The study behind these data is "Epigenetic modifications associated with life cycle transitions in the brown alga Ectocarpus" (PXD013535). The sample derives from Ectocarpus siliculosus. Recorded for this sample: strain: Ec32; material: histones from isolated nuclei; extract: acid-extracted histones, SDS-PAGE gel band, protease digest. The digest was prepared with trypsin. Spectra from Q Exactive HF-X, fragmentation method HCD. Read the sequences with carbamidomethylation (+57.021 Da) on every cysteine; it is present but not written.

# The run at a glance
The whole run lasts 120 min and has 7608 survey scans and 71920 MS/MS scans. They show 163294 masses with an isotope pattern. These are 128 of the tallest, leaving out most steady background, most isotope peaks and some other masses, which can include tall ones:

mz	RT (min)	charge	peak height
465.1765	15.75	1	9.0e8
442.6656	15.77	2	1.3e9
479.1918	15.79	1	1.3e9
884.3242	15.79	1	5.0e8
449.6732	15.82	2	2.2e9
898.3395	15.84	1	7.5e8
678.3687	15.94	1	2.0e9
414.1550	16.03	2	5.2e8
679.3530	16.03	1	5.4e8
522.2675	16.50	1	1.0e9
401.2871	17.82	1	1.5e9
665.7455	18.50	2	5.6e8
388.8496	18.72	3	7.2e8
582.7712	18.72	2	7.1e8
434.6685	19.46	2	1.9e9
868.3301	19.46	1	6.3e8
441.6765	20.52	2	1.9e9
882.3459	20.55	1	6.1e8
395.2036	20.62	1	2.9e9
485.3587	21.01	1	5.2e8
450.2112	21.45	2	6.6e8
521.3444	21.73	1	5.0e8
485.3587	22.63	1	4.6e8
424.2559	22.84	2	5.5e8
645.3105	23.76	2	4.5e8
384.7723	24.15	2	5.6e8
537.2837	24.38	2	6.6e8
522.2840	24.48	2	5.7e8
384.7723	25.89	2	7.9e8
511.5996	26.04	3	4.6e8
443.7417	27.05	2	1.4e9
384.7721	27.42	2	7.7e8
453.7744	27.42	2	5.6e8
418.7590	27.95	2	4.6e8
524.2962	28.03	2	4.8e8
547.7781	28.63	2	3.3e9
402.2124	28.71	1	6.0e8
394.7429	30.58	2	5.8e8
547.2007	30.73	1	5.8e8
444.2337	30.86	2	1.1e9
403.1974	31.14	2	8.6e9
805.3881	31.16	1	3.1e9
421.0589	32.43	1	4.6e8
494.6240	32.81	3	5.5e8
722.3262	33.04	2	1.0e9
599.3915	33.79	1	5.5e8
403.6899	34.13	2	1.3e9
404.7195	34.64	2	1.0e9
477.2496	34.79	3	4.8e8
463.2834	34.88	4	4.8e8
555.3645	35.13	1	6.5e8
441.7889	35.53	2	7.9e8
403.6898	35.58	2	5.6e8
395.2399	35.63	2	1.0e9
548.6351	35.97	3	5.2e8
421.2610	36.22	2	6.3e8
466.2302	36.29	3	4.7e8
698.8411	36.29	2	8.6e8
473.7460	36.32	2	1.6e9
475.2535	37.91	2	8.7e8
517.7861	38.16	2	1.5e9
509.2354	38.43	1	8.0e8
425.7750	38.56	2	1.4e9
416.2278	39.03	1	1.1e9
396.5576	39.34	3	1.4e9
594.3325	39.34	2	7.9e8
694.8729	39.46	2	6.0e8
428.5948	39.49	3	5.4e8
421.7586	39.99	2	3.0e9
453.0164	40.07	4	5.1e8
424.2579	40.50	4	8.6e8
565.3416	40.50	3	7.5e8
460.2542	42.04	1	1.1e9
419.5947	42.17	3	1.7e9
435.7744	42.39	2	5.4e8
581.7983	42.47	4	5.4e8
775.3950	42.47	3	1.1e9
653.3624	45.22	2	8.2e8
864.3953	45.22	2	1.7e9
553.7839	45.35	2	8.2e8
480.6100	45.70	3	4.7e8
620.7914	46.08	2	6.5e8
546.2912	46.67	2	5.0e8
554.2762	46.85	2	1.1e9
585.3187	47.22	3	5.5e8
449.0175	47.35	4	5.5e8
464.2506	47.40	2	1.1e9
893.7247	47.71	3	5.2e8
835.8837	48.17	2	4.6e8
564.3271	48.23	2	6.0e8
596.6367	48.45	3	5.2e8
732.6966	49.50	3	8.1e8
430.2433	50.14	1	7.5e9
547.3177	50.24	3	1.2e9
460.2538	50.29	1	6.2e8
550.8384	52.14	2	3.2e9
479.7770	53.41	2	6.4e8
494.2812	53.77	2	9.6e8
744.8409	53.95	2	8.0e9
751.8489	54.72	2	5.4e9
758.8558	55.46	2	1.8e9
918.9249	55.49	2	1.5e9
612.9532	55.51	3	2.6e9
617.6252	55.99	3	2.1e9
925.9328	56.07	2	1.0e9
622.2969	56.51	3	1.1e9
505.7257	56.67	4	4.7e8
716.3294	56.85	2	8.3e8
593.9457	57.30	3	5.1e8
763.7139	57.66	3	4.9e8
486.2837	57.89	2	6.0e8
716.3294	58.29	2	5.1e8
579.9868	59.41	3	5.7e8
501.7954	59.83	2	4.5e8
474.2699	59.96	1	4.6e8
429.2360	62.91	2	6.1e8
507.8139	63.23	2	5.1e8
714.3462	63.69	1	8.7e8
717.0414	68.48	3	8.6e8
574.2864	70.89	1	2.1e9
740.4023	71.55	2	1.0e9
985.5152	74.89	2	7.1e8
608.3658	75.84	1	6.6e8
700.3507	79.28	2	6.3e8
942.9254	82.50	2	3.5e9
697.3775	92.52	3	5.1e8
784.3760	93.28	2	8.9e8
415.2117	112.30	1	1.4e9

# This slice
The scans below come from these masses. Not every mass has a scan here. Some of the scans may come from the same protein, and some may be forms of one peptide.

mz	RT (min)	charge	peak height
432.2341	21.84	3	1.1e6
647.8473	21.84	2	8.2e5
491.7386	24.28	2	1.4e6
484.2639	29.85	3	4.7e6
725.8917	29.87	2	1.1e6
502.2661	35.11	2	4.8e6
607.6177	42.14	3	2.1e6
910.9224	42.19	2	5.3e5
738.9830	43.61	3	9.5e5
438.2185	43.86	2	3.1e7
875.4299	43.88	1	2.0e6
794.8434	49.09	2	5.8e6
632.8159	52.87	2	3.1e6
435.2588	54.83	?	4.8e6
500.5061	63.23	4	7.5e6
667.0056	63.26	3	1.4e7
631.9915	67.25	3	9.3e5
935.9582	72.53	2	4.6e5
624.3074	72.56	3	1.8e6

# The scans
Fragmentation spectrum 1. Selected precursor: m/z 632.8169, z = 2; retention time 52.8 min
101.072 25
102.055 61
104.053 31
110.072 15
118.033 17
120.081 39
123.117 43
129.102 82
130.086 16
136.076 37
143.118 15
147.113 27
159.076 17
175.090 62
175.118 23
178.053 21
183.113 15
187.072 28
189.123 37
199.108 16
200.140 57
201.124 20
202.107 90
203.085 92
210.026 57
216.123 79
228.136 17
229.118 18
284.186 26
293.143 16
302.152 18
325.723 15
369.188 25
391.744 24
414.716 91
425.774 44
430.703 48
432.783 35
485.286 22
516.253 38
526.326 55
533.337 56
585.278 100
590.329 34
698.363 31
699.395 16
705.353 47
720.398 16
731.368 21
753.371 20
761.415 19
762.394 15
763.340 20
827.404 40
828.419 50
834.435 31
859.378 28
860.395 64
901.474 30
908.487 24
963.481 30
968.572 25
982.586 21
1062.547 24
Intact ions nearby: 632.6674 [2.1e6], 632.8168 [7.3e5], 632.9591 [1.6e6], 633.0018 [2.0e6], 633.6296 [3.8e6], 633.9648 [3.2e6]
Proposed sequence: MAVENSPFLEK (high, 99%)
Annotation: 203.085 -> b2+, 129.102 -> y1-H2O+, 175.090 -> a2+, 102.055 -> immonium E, 120.081 -> immonium F, 104.053 -> immonium M, 834.435 -> y7+, 963.481 -> y8+, 859.378 -> b8-NH3+, 147.113 -> y1+, 1062.547 -> y9+, 302.152 -> b3+, 130.086 -> y1-NH3+, 720.398 -> y6+

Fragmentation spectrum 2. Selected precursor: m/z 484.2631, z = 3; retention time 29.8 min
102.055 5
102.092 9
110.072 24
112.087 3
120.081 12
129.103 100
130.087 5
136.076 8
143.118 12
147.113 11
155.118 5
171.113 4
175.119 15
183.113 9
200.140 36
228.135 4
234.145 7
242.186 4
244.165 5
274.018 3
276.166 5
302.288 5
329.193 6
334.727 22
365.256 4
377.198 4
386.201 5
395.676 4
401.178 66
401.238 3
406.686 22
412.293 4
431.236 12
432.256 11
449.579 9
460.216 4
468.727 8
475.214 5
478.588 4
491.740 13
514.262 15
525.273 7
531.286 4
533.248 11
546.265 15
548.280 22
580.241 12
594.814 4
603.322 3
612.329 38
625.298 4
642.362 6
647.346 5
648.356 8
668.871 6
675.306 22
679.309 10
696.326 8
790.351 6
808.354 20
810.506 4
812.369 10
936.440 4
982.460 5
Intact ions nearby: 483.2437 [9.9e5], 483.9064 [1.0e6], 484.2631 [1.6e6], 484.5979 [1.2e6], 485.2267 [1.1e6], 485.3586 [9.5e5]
Proposed sequence: NLKLGIHEDAANR (high, 99%)
Annotation: 612.329 -> y11++, 200.140 -> a2+, 110.072 -> immonium H, 675.306 -> y6+, 406.686 -> y7++, 548.280 -> y10++, 546.265 -> y5+, 175.119 -> y1+, 491.740 -> y9++, 431.236 -> y4+, 812.369 -> y7+, 668.871 -> y12++, 102.055 -> immonium E, 228.135 -> b2+, 478.588 -> precursor-NH3+++, 412.293 -> int LKLG, 112.087 -> immonium R-NH3, 603.322 -> y11-H2O++

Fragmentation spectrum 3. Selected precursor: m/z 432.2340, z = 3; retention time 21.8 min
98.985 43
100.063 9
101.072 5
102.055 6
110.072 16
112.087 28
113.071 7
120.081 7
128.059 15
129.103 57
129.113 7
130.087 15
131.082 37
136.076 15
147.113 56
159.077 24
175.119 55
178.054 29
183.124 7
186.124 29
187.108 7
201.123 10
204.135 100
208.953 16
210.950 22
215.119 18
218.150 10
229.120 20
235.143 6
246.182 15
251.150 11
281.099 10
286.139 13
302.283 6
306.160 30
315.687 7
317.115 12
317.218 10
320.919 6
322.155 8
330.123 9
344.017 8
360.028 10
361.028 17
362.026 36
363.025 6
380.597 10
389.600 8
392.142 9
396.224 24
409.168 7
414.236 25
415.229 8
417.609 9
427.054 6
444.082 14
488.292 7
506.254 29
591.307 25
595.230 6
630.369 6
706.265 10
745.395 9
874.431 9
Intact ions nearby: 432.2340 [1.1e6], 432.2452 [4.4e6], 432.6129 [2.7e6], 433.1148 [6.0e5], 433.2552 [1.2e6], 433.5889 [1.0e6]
Proposed sequence: LGIHEDAANRAK (high, 99%)
Annotation: 129.103 -> y1-H2O+, 147.113 -> y1+, 506.254 -> y9++, 112.087 -> immonium R-NH3, 591.307 -> y11++, 110.072 -> immonium H, 130.087 -> y1-NH3+, 201.123 -> y2-NH3+, 218.150 -> y2+, 874.431 -> y8+, 745.395 -> y7+, 488.292 -> y4+, 129.113 -> immonium R, 315.687 -> y6++, 102.055 -> immonium E, 630.369 -> y6+

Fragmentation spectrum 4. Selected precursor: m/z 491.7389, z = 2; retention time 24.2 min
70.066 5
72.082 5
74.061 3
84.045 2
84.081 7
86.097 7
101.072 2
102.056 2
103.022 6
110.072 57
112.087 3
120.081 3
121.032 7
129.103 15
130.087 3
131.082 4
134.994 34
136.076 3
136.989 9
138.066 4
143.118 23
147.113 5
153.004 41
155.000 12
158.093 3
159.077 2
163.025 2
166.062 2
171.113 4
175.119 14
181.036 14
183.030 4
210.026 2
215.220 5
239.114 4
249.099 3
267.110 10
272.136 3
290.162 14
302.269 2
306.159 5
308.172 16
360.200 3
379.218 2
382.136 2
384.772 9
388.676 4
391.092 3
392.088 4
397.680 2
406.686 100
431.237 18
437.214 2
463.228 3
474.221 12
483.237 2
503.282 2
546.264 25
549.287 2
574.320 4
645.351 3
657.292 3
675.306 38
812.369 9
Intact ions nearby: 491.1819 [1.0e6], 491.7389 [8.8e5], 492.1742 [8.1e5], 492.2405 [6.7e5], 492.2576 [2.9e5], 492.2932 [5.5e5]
Against scan 2, the neutral mass is about 468.30 Da lighter. The peaks in common include that scan's y1+, y4+, y5+, y6+, y7+ and y7++.
Proposed sequence: GIHEDAANR (high, 99%)
Annotation: 406.686 -> y7++, 110.072 -> immonium H, 675.306 -> y6+, 546.264 -> y5+, 143.118 -> a2+, 431.237 -> y4+, 308.172 -> b3+, 175.119 -> y1+, 290.162 -> b3-H2O+, 267.110 -> int HE, 812.369 -> y7+, 86.097 -> immonium L/I, 239.114 -> int HE-CO, 171.113 -> b2+, 463.228 -> y8++, 360.200 -> y3+, 112.087 -> immonium R-NH3, 249.099 -> int HE-H2O, 158.093 -> y1-NH3+, 272.136 -> y2-NH3+, 657.292 -> y6-H2O+, 382.136 -> int HED, 397.680 -> y7-H2O++, 84.045 -> immonium E-H2O, 437.214 -> b4+, 102.056 -> immonium E

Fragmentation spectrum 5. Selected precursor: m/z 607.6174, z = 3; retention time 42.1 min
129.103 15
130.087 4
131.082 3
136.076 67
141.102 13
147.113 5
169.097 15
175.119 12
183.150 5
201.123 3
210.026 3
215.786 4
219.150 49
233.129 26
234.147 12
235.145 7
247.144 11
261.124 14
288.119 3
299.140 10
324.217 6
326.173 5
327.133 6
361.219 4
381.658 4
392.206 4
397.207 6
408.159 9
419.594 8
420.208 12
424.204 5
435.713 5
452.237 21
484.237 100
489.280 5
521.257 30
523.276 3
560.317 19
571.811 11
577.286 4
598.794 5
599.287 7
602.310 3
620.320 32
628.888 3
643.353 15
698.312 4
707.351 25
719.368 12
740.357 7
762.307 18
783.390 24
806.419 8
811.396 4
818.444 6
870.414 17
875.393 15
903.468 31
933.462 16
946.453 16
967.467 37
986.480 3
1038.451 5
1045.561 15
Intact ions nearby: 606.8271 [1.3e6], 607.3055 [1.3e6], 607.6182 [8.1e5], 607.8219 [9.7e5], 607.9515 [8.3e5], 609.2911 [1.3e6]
Proposed sequence: M[Oxidation]DDKQAGIYYVTGESK (high, 99%)
Annotation: 136.076 -> immonium Y, 620.320 -> y6+, 521.257 -> y5+, 783.390 -> y7+, 762.307 -> b7+, 946.453 -> y8+, 875.393 -> b8+, 129.103 -> y1-H2O+, 420.208 -> y4+, 234.147 -> y2+, 147.113 -> y1+, 1038.451 -> b9+, 811.396 -> b8-CH4SO+, 130.087 -> y1-NH3+, 381.658 -> b7++, 698.312 -> b7-CH4SO+, 288.119 -> int TGE, 602.310 -> y6-H2O+
Another precursor seems to contribute: FVPYM[Oxidation]AQSVR/2 at m/z 607.31, with 175.119 -> y1+, 247.144 -> b2+, 361.219 -> y3+, 489.280 -> y4+, 560.317 -> y5+, 707.351 -> y6+, 870.414 -> y7+, 967.467 -> y8+

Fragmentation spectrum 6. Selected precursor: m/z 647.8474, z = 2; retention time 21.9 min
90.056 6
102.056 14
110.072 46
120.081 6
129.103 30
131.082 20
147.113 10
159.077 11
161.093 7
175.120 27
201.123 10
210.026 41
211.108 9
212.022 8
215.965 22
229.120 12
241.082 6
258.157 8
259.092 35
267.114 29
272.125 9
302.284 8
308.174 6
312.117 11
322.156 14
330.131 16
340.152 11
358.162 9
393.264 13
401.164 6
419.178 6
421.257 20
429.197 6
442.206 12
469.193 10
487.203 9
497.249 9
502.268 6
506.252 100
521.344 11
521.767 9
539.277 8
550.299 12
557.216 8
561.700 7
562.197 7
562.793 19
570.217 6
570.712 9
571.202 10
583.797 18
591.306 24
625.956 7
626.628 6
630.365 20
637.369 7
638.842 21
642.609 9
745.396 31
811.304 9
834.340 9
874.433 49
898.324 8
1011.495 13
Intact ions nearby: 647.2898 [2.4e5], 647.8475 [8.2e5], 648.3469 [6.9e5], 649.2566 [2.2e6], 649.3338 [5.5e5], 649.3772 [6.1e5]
Same neutral mass as scan 3, at another charge and at about the same time. Recurring here: scan 3's y1+, y6+, y7+, y8+, y9++ and y11++.
Proposed sequence: LGIHEDAANRAK (high, 99%)
Annotation: 506.252 -> y9++, 874.433 -> y8+, 110.072 -> immonium H, 745.396 -> y7+, 129.103 -> y1-H2O+, 591.306 -> y11++, 638.842 -> precursor-H2O++, 421.257 -> b4+, 630.365 -> y6+, 562.793 -> y10++, 102.056 -> immonium E, 1011.495 -> y9+, 393.264 -> a4+, 550.299 -> b5+, 201.123 -> y2-NH3+, 147.113 -> y1+, 497.249 -> y9-H2O++, 539.277 -> b10++, 308.174 -> int GIH

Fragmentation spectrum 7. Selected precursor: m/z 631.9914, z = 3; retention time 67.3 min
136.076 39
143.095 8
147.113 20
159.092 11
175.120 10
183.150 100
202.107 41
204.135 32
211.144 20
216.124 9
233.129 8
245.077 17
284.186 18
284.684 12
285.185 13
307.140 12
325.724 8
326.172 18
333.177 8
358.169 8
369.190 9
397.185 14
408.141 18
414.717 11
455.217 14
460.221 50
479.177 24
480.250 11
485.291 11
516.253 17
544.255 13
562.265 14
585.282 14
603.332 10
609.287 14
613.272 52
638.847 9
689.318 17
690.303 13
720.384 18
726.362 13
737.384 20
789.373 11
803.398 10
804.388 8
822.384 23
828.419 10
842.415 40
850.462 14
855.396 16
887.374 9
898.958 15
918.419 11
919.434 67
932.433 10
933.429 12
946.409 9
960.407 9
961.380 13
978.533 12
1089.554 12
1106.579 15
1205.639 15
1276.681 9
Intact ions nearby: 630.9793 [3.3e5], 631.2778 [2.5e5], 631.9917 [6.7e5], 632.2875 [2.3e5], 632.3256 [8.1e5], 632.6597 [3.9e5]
Proposed sequence: PIDEYAVQQLKEFEGK (high, 99%)
Annotation: 183.150 -> a2+, 842.415 -> y14++, 136.076 -> immonium Y, 204.135 -> y2+, 479.177 -> int DEYA, 737.384 -> y6+, 147.113 -> y1+, 211.144 -> b2+, 408.141 -> int DEY, 720.384 -> y12++, 326.172 -> b3+, 245.077 -> int DE, 689.318 -> b6+, 898.958 -> y15++, 1106.579 -> y9+, 1205.639 -> y10+, 455.217 -> b4+, 850.462 -> y7+, 609.287 -> y5+, 1089.554 -> y9-NH3+, 978.533 -> y8+, 480.250 -> y4+, 603.332 -> y10++, 369.190 -> y6++, 638.847 -> y11++, 1276.681 -> y11+, 333.177 -> y3+

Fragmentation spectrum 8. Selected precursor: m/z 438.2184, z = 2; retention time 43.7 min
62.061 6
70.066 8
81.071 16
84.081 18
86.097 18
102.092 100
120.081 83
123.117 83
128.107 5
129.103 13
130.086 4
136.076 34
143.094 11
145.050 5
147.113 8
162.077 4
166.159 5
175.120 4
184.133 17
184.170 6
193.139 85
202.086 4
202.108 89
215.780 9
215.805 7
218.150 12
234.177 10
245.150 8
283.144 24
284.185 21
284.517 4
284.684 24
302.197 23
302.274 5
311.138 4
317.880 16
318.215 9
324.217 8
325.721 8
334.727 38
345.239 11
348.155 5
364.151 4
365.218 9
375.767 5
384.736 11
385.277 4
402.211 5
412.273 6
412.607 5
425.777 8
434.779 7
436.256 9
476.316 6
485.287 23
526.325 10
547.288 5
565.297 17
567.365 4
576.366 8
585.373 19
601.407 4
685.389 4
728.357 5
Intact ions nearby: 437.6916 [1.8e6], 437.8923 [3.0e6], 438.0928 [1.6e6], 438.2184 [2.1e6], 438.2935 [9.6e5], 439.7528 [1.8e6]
Proposed sequence: FYEAFAK (high, 99%)
Annotation: 120.081 -> immonium F, 136.076 -> immonium Y, 283.144 -> a2+, 84.081 -> immonium K-NH3, 565.297 -> y5+, 129.103 -> y1-H2O+, 218.150 -> y2+, 365.218 -> y3+, 436.256 -> y4+, 147.113 -> y1+, 348.155 -> int EAF, 728.357 -> y6+, 547.288 -> y5-H2O+, 311.138 -> b2+, 364.151 -> int YEA, 130.086 -> y1-NH3+

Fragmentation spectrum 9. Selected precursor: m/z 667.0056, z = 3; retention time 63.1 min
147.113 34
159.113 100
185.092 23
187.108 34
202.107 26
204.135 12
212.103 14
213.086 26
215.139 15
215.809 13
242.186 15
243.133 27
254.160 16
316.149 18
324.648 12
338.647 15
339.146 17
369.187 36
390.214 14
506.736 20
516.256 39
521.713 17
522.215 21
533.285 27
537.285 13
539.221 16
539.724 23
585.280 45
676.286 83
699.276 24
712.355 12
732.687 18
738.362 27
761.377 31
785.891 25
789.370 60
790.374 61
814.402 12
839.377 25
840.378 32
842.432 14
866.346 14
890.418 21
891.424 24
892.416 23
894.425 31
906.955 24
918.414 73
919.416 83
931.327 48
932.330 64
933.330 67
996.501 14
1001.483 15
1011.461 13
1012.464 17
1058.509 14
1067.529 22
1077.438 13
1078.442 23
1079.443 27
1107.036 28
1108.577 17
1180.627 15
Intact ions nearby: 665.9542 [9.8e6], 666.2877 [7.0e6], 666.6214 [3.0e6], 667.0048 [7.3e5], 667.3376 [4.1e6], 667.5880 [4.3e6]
Proposed sequence: SVELFNELAEDADKYKK (high, 99%)
Annotation: 159.113 -> a2+, 187.108 -> b2+, 147.113 -> y1+, 785.891 -> y13++, 906.955 -> y15++, 1067.529 -> y9+, 316.149 -> b3+, 1180.627 -> y10+, 842.432 -> y14++, 996.501 -> y8+, 712.355 -> y12++

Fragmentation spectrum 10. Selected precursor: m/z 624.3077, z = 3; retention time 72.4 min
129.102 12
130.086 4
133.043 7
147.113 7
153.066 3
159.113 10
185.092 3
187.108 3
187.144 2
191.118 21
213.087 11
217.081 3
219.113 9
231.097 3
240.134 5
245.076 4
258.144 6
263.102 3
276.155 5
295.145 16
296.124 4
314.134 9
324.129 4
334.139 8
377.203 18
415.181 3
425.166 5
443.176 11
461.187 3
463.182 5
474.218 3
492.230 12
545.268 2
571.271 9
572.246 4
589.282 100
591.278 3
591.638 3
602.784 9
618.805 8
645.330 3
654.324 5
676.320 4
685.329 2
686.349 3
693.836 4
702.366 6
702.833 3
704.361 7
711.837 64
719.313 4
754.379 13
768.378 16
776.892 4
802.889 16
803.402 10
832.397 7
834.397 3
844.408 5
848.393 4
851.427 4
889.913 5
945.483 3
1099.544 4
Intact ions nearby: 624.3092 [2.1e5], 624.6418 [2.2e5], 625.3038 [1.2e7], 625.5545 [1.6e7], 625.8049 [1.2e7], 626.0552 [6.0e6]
Proposed sequence: SVELFNELAEDADKYK (low, 60%) or another sequence or form (low, 40%)
Annotation: 129.102 -> y1-H2O+, 159.113 -> a2+, 147.113 -> y1+, 130.086 -> y1-NH3+, 834.397 -> y14-NH3++, 591.278 -> y10++, 187.108 -> b2+
Another precursor seems to contribute: AFDEKLFTFHADICTLPDTEK/4 at m/z 625.30, with 219.113 -> b2+, 276.155 -> y2+, 334.139 -> b3+, 377.203 -> y3+, 463.182 -> b4+, 492.230 -> y4+, 589.282 -> y5+, 702.366 -> y6+, 704.361 -> b6+, 851.427 -> b7+, 1099.544 -> b9+

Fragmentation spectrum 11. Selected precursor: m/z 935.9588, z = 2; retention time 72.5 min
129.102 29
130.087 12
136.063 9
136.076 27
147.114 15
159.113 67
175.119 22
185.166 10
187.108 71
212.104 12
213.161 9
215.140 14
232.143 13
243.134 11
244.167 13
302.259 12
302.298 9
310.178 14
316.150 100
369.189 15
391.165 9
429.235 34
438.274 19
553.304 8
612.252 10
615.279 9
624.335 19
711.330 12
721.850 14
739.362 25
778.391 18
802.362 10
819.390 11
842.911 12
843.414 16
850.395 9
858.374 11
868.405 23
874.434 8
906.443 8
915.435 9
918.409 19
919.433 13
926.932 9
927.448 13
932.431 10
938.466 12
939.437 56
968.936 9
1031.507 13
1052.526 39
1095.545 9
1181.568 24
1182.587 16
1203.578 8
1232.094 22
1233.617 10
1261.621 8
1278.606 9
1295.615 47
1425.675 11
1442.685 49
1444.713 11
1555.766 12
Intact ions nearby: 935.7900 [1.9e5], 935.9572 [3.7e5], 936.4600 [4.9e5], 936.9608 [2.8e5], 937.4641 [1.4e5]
Against scan 9, this peptide measures about 128.09 Da lighter. Shared peaks include scan 9's b2+, b3+ and y1+. Shifted by that mass, divided by the ion's charge: scan 9's y8+ to 868.405 (y7+ here), y9+ to 939.437 (y8+ here), y10+ to 1052.526 (y9+ here), y13++ to 721.850 (y12++ here), y14++ to 778.391 (y13++ here).
Proposed sequence: SVELFNELAEDADKYK (high, 99%)
Annotation: 316.150 -> b3+, 187.108 -> b2+, 159.113 -> a2+, 939.437 -> y8+, 1442.685 -> y12+, 1295.615 -> y11+, 1052.526 -> y9+, 429.235 -> b4+, 129.102 -> y1-H2O+, 136.076 -> immonium Y, 739.362 -> y6+, 1181.568 -> y10+, 868.405 -> y7+, 624.335 -> y5+, 438.274 -> y3+, 778.391 -> y13++, 843.414 -> y14++ M+1, 147.114 -> y1+, 310.178 -> y2+, 721.850 -> y12++, 215.140 -> int EL-CO, 927.448 -> precursor-NH3++, 130.087 -> y1-NH3+, 842.911 -> y14++, 1555.766 -> y13+, 819.390 -> b7+, 1425.675 -> y12-NH3+, 243.134 -> int EL, 802.362 -> b7-NH3+, 850.395 -> y7-H2O+, 1278.606 -> y11-NH3+, 391.165 -> int FNE, 915.435 -> b8-NH3+, 553.304 -> y4+

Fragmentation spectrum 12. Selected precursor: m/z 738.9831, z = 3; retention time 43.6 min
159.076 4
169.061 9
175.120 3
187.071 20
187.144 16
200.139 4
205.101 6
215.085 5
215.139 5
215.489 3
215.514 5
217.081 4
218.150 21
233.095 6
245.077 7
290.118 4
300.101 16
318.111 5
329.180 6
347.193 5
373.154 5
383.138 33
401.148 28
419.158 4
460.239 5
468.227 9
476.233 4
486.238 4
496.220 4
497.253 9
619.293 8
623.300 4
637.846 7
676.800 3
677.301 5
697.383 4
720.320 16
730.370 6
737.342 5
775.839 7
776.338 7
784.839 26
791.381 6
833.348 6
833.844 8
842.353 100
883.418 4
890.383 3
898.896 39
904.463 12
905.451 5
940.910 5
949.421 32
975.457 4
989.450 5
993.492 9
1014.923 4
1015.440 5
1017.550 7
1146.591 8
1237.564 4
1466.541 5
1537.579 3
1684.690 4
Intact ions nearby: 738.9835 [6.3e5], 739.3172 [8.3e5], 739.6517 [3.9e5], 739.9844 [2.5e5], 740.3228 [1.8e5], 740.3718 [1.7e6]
Proposed sequence: EGMTIDESDEDNK[Methyl]NFEEAK (high, 99%)
Annotation: 842.353 -> y14++, 898.896 -> y15++, 949.421 -> y16++, 401.148 -> b4-H2O+, 784.839 -> y13++, 218.150 -> y2+, 187.071 -> b2+, 720.320 -> y12++, 300.101 -> b3-H2O+, 187.144 -> int TI-CO, 993.492 -> y8+, 169.061 -> b2-H2O+, 497.253 -> y8++, 833.844 -> y14-NH3++, 619.293 -> y10++, 776.338 -> y13-H2O++ M+1, 245.077 -> int DE, 775.839 -> y13-H2O++, 205.101 -> int MT-CO, 233.095 -> int MT, 833.348 -> y14-H2O++, 329.180 -> y3-H2O+, 347.193 -> y3+, 215.139 -> int TI, 215.085 -> int MT-H2O, 940.910 -> y16-NH3++, 318.111 -> b3+, 737.342 -> y6+, 677.301 -> y11++ M+1, 159.076 -> a2+, 1014.923 -> y17++, 200.139 -> y2-H2O+, 419.158 -> b4+, 217.081 -> int ES, 476.233 -> y4+, 1237.564 -> y10+, 623.300 -> y5+, 290.118 -> a3+, 890.383 -> y15-NH3++, 676.800 -> y11++

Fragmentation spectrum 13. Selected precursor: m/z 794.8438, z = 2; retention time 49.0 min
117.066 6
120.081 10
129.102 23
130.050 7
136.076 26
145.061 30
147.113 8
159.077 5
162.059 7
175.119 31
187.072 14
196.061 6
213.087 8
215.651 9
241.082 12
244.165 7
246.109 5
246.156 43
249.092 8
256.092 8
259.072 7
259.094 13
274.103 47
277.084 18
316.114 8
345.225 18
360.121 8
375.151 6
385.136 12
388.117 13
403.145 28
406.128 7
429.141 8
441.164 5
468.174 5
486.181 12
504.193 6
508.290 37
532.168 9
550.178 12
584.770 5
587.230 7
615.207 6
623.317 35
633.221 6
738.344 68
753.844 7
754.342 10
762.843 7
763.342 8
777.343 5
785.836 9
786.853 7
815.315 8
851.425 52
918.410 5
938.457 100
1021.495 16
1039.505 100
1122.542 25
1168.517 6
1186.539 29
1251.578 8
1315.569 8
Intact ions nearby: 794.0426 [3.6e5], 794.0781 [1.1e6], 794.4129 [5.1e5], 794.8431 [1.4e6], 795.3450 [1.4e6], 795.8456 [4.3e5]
Proposed sequence: SGEEM[Oxidation]TSLDDYVAR (high, 99%)
Annotation: 938.457 -> y8+, 1039.505 -> y9+, 738.344 -> y6+, 851.425 -> y7+, 274.103 -> b3+, 246.156 -> y2+, 508.290 -> y4+, 623.317 -> y5+, 175.119 -> y1+, 145.061 -> b2+, 1186.539 -> y10+, 403.145 -> b4+, 136.076 -> immonium Y, 1122.542 -> y10-CH4SO+, 277.084 -> int EM[Oxidation], 345.225 -> y3+, 1021.495 -> y9-H2O+, 187.072 -> int GE, 259.094 -> int EE, 388.117 -> int EEM[Oxidation]-H2O, 241.082 -> int EE-H2O, 486.181 -> b5-CH4SO+, 385.136 -> b4-H2O+, 550.178 -> b5+, 532.168 -> b5-H2O+, 785.836 -> precursor-H2O++, 256.092 -> b3-H2O+, 1251.578 -> y11-CH4SO+, 249.092 -> int M[Oxidation]T, 316.114 -> int GEE, 763.342 -> precursor-CH4SO++ M+1, 587.230 -> b6-CH4SO+, 762.843 -> precursor-CH4SO++, 406.128 -> int EEM[Oxidation], 375.151 -> a4+, 633.221 -> b6-H2O+, 117.066 -> a2+, 159.077 -> int GE-CO, 246.109 -> a3+, 584.770 -> y10-H2O++

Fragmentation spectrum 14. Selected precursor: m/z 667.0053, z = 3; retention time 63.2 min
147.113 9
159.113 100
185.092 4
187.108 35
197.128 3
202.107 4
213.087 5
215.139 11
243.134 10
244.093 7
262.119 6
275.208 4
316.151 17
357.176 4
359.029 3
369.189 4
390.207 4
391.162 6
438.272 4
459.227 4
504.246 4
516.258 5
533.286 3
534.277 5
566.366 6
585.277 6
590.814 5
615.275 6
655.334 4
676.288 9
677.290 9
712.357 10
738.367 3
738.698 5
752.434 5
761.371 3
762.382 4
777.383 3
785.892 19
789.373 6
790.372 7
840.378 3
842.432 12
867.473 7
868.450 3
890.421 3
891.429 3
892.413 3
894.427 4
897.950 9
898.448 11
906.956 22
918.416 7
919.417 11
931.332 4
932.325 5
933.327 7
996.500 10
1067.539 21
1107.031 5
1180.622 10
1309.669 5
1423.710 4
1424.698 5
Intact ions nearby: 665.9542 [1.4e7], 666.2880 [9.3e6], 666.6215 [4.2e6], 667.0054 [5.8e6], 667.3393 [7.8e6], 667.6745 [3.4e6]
Same precursor as scan 9 and at about the same time. Shared peaks include that scan's y1+, y8+, y9+, y10+, y12++, y13++, y14++ and y15++.
Proposed sequence: SVELFNELAEDADKYKK (high, 99%)
Annotation: 159.113 -> a2+, 187.108 -> b2+, 906.956 -> y15++, 1067.539 -> y9+, 785.892 -> y13++, 316.151 -> b3+, 842.432 -> y14++, 215.139 -> int EL-CO, 898.448 -> y15-NH3++, 1180.622 -> y10+, 996.500 -> y8+, 243.134 -> int EL, 712.357 -> y12++, 897.950 -> y15-H2O++, 147.113 -> y1+, 244.093 -> int NE, 391.162 -> int FNE, 262.119 -> int FN, 566.366 -> y4+, 534.277 -> y9++, 590.814 -> y10++, 1309.669 -> y11+, 752.434 -> y6+, 275.208 -> y2+, 357.176 -> int NEL, 504.246 -> int ELFN, 1423.710 -> y12+, 655.334 -> y11++, 438.272 -> y3+, 777.383 -> y13-NH3++

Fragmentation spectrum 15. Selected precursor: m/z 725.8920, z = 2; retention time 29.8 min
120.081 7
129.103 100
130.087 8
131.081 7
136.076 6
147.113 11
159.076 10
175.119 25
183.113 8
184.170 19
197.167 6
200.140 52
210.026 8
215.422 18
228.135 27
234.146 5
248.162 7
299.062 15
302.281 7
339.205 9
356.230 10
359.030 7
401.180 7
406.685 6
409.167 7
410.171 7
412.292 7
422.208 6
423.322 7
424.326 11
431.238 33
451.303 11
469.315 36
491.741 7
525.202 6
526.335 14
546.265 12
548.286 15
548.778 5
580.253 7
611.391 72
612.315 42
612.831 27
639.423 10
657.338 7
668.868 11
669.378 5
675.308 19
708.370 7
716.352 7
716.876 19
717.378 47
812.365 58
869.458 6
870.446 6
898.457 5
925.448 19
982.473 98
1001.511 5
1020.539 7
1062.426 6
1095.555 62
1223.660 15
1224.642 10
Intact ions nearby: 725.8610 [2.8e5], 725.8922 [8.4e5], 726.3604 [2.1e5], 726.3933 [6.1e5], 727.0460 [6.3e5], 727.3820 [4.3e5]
The same neutral mass as scan 2, in a different charge state and at about the same time. The peaks in common include that scan's y4+, y5+, y6+, y7+, y7++, y9++, y10++ and y12++.
Proposed sequence: NLKLGIHEDAANR (high, 99%)
Annotation: 982.473 -> y9+, 1095.555 -> y10+, 812.365 -> y7+, 200.140 -> a2+, 717.378 -> precursor-NH3++, 469.315 -> b4+, 431.238 -> y4+, 228.135 -> b2+, 175.119 -> y1+, 925.448 -> y8+, 675.308 -> y6+, 1223.660 -> y11+, 548.286 -> y10++, 526.335 -> b5+, 546.265 -> y5+, 451.303 -> b4-H2O+, 668.868 -> y12++, 356.230 -> b3+, 639.423 -> b6+, 339.205 -> b3-NH3+, 412.292 -> int LKLG, 491.741 -> y9++, 1020.539 -> b9+, 406.685 -> y7++

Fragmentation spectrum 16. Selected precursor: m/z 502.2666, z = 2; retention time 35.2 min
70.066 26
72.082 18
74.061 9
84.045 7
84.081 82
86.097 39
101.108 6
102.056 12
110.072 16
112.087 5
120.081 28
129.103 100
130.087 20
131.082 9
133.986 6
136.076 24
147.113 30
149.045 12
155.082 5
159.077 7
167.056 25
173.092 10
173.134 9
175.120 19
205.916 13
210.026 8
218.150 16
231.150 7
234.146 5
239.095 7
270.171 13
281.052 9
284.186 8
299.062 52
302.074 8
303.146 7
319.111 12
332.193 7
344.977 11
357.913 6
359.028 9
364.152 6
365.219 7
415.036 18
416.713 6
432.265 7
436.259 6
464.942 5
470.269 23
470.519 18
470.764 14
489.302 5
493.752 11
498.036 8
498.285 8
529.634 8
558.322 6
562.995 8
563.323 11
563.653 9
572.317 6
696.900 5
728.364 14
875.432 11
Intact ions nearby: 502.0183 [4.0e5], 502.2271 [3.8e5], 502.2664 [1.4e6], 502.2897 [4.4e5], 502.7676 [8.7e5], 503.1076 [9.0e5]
Against scan 8, this peptide measures about 128.10 Da heavier. Shared peaks include that scan's y1+, y2+, y3+, y4+ and y6+.
Proposed sequence: KFYEAFAK (high, 99%)
Annotation: 129.103 -> y1-H2O+, 84.081 -> immonium K-NH3, 147.113 -> y1+, 120.081 -> immonium F, 136.076 -> immonium Y, 130.087 -> y1-NH3+, 218.150 -> y2+, 728.364 -> y6+, 102.056 -> immonium E, 875.432 -> y7+, 493.752 -> precursor-NH3++, 365.219 -> y3+, 84.045 -> immonium E-H2O, 436.259 -> y4+, 101.108 -> a1+

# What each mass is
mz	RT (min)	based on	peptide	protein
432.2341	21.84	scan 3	LGIHEDAANRAK	HSP2
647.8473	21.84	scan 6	LGIHEDAANRAK	HSP2
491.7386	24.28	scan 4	GIHEDAANR	HSP2
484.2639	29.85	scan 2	NLKLGIHEDAANR	HSP2
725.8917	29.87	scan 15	NLKLGIHEDAANR	HSP2
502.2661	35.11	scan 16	KFYEAFAK	HSP2
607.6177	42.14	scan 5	M[Oxidation]DDKQAGIYYVTGESK	HSP2
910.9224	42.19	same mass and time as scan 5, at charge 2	M[Oxidation]DDKQAGIYYVTGESK	HSP2
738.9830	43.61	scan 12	EGMTIDESDEDNK[Methyl]NFEEAK	HSP2
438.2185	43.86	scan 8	FYEAFAK	HSP2
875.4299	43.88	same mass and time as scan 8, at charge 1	FYEAFAK	HSP2
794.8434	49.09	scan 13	SGEEM[Oxidation]TSLDDYVAR	HSP2
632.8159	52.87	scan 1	MAVENSPFLEK	HSP2
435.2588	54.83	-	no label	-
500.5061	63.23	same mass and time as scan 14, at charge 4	SVELFNELAEDADKYKK	HSP2
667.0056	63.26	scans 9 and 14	SVELFNELAEDADKYKK	HSP2
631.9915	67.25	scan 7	PIDEYAVQQLKEFEGK	HSP2
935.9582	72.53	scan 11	SVELFNELAEDADKYK	HSP2
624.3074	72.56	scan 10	SVELFNELAEDADKYK (uncertain)	HSP2, if the peptide is right

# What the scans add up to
- Scans 1, 2, 3, 4, 5, 6, 7, 8, 9, 11, 12, 13, 14, 15 and 16: 12 peptides of Heat shock protein 90 (HSP2, D7FJU9). These scans cover residues 403-441, 453-493, 507-522 and 530-548 of its 713 residues. Scan 10 may belong here too.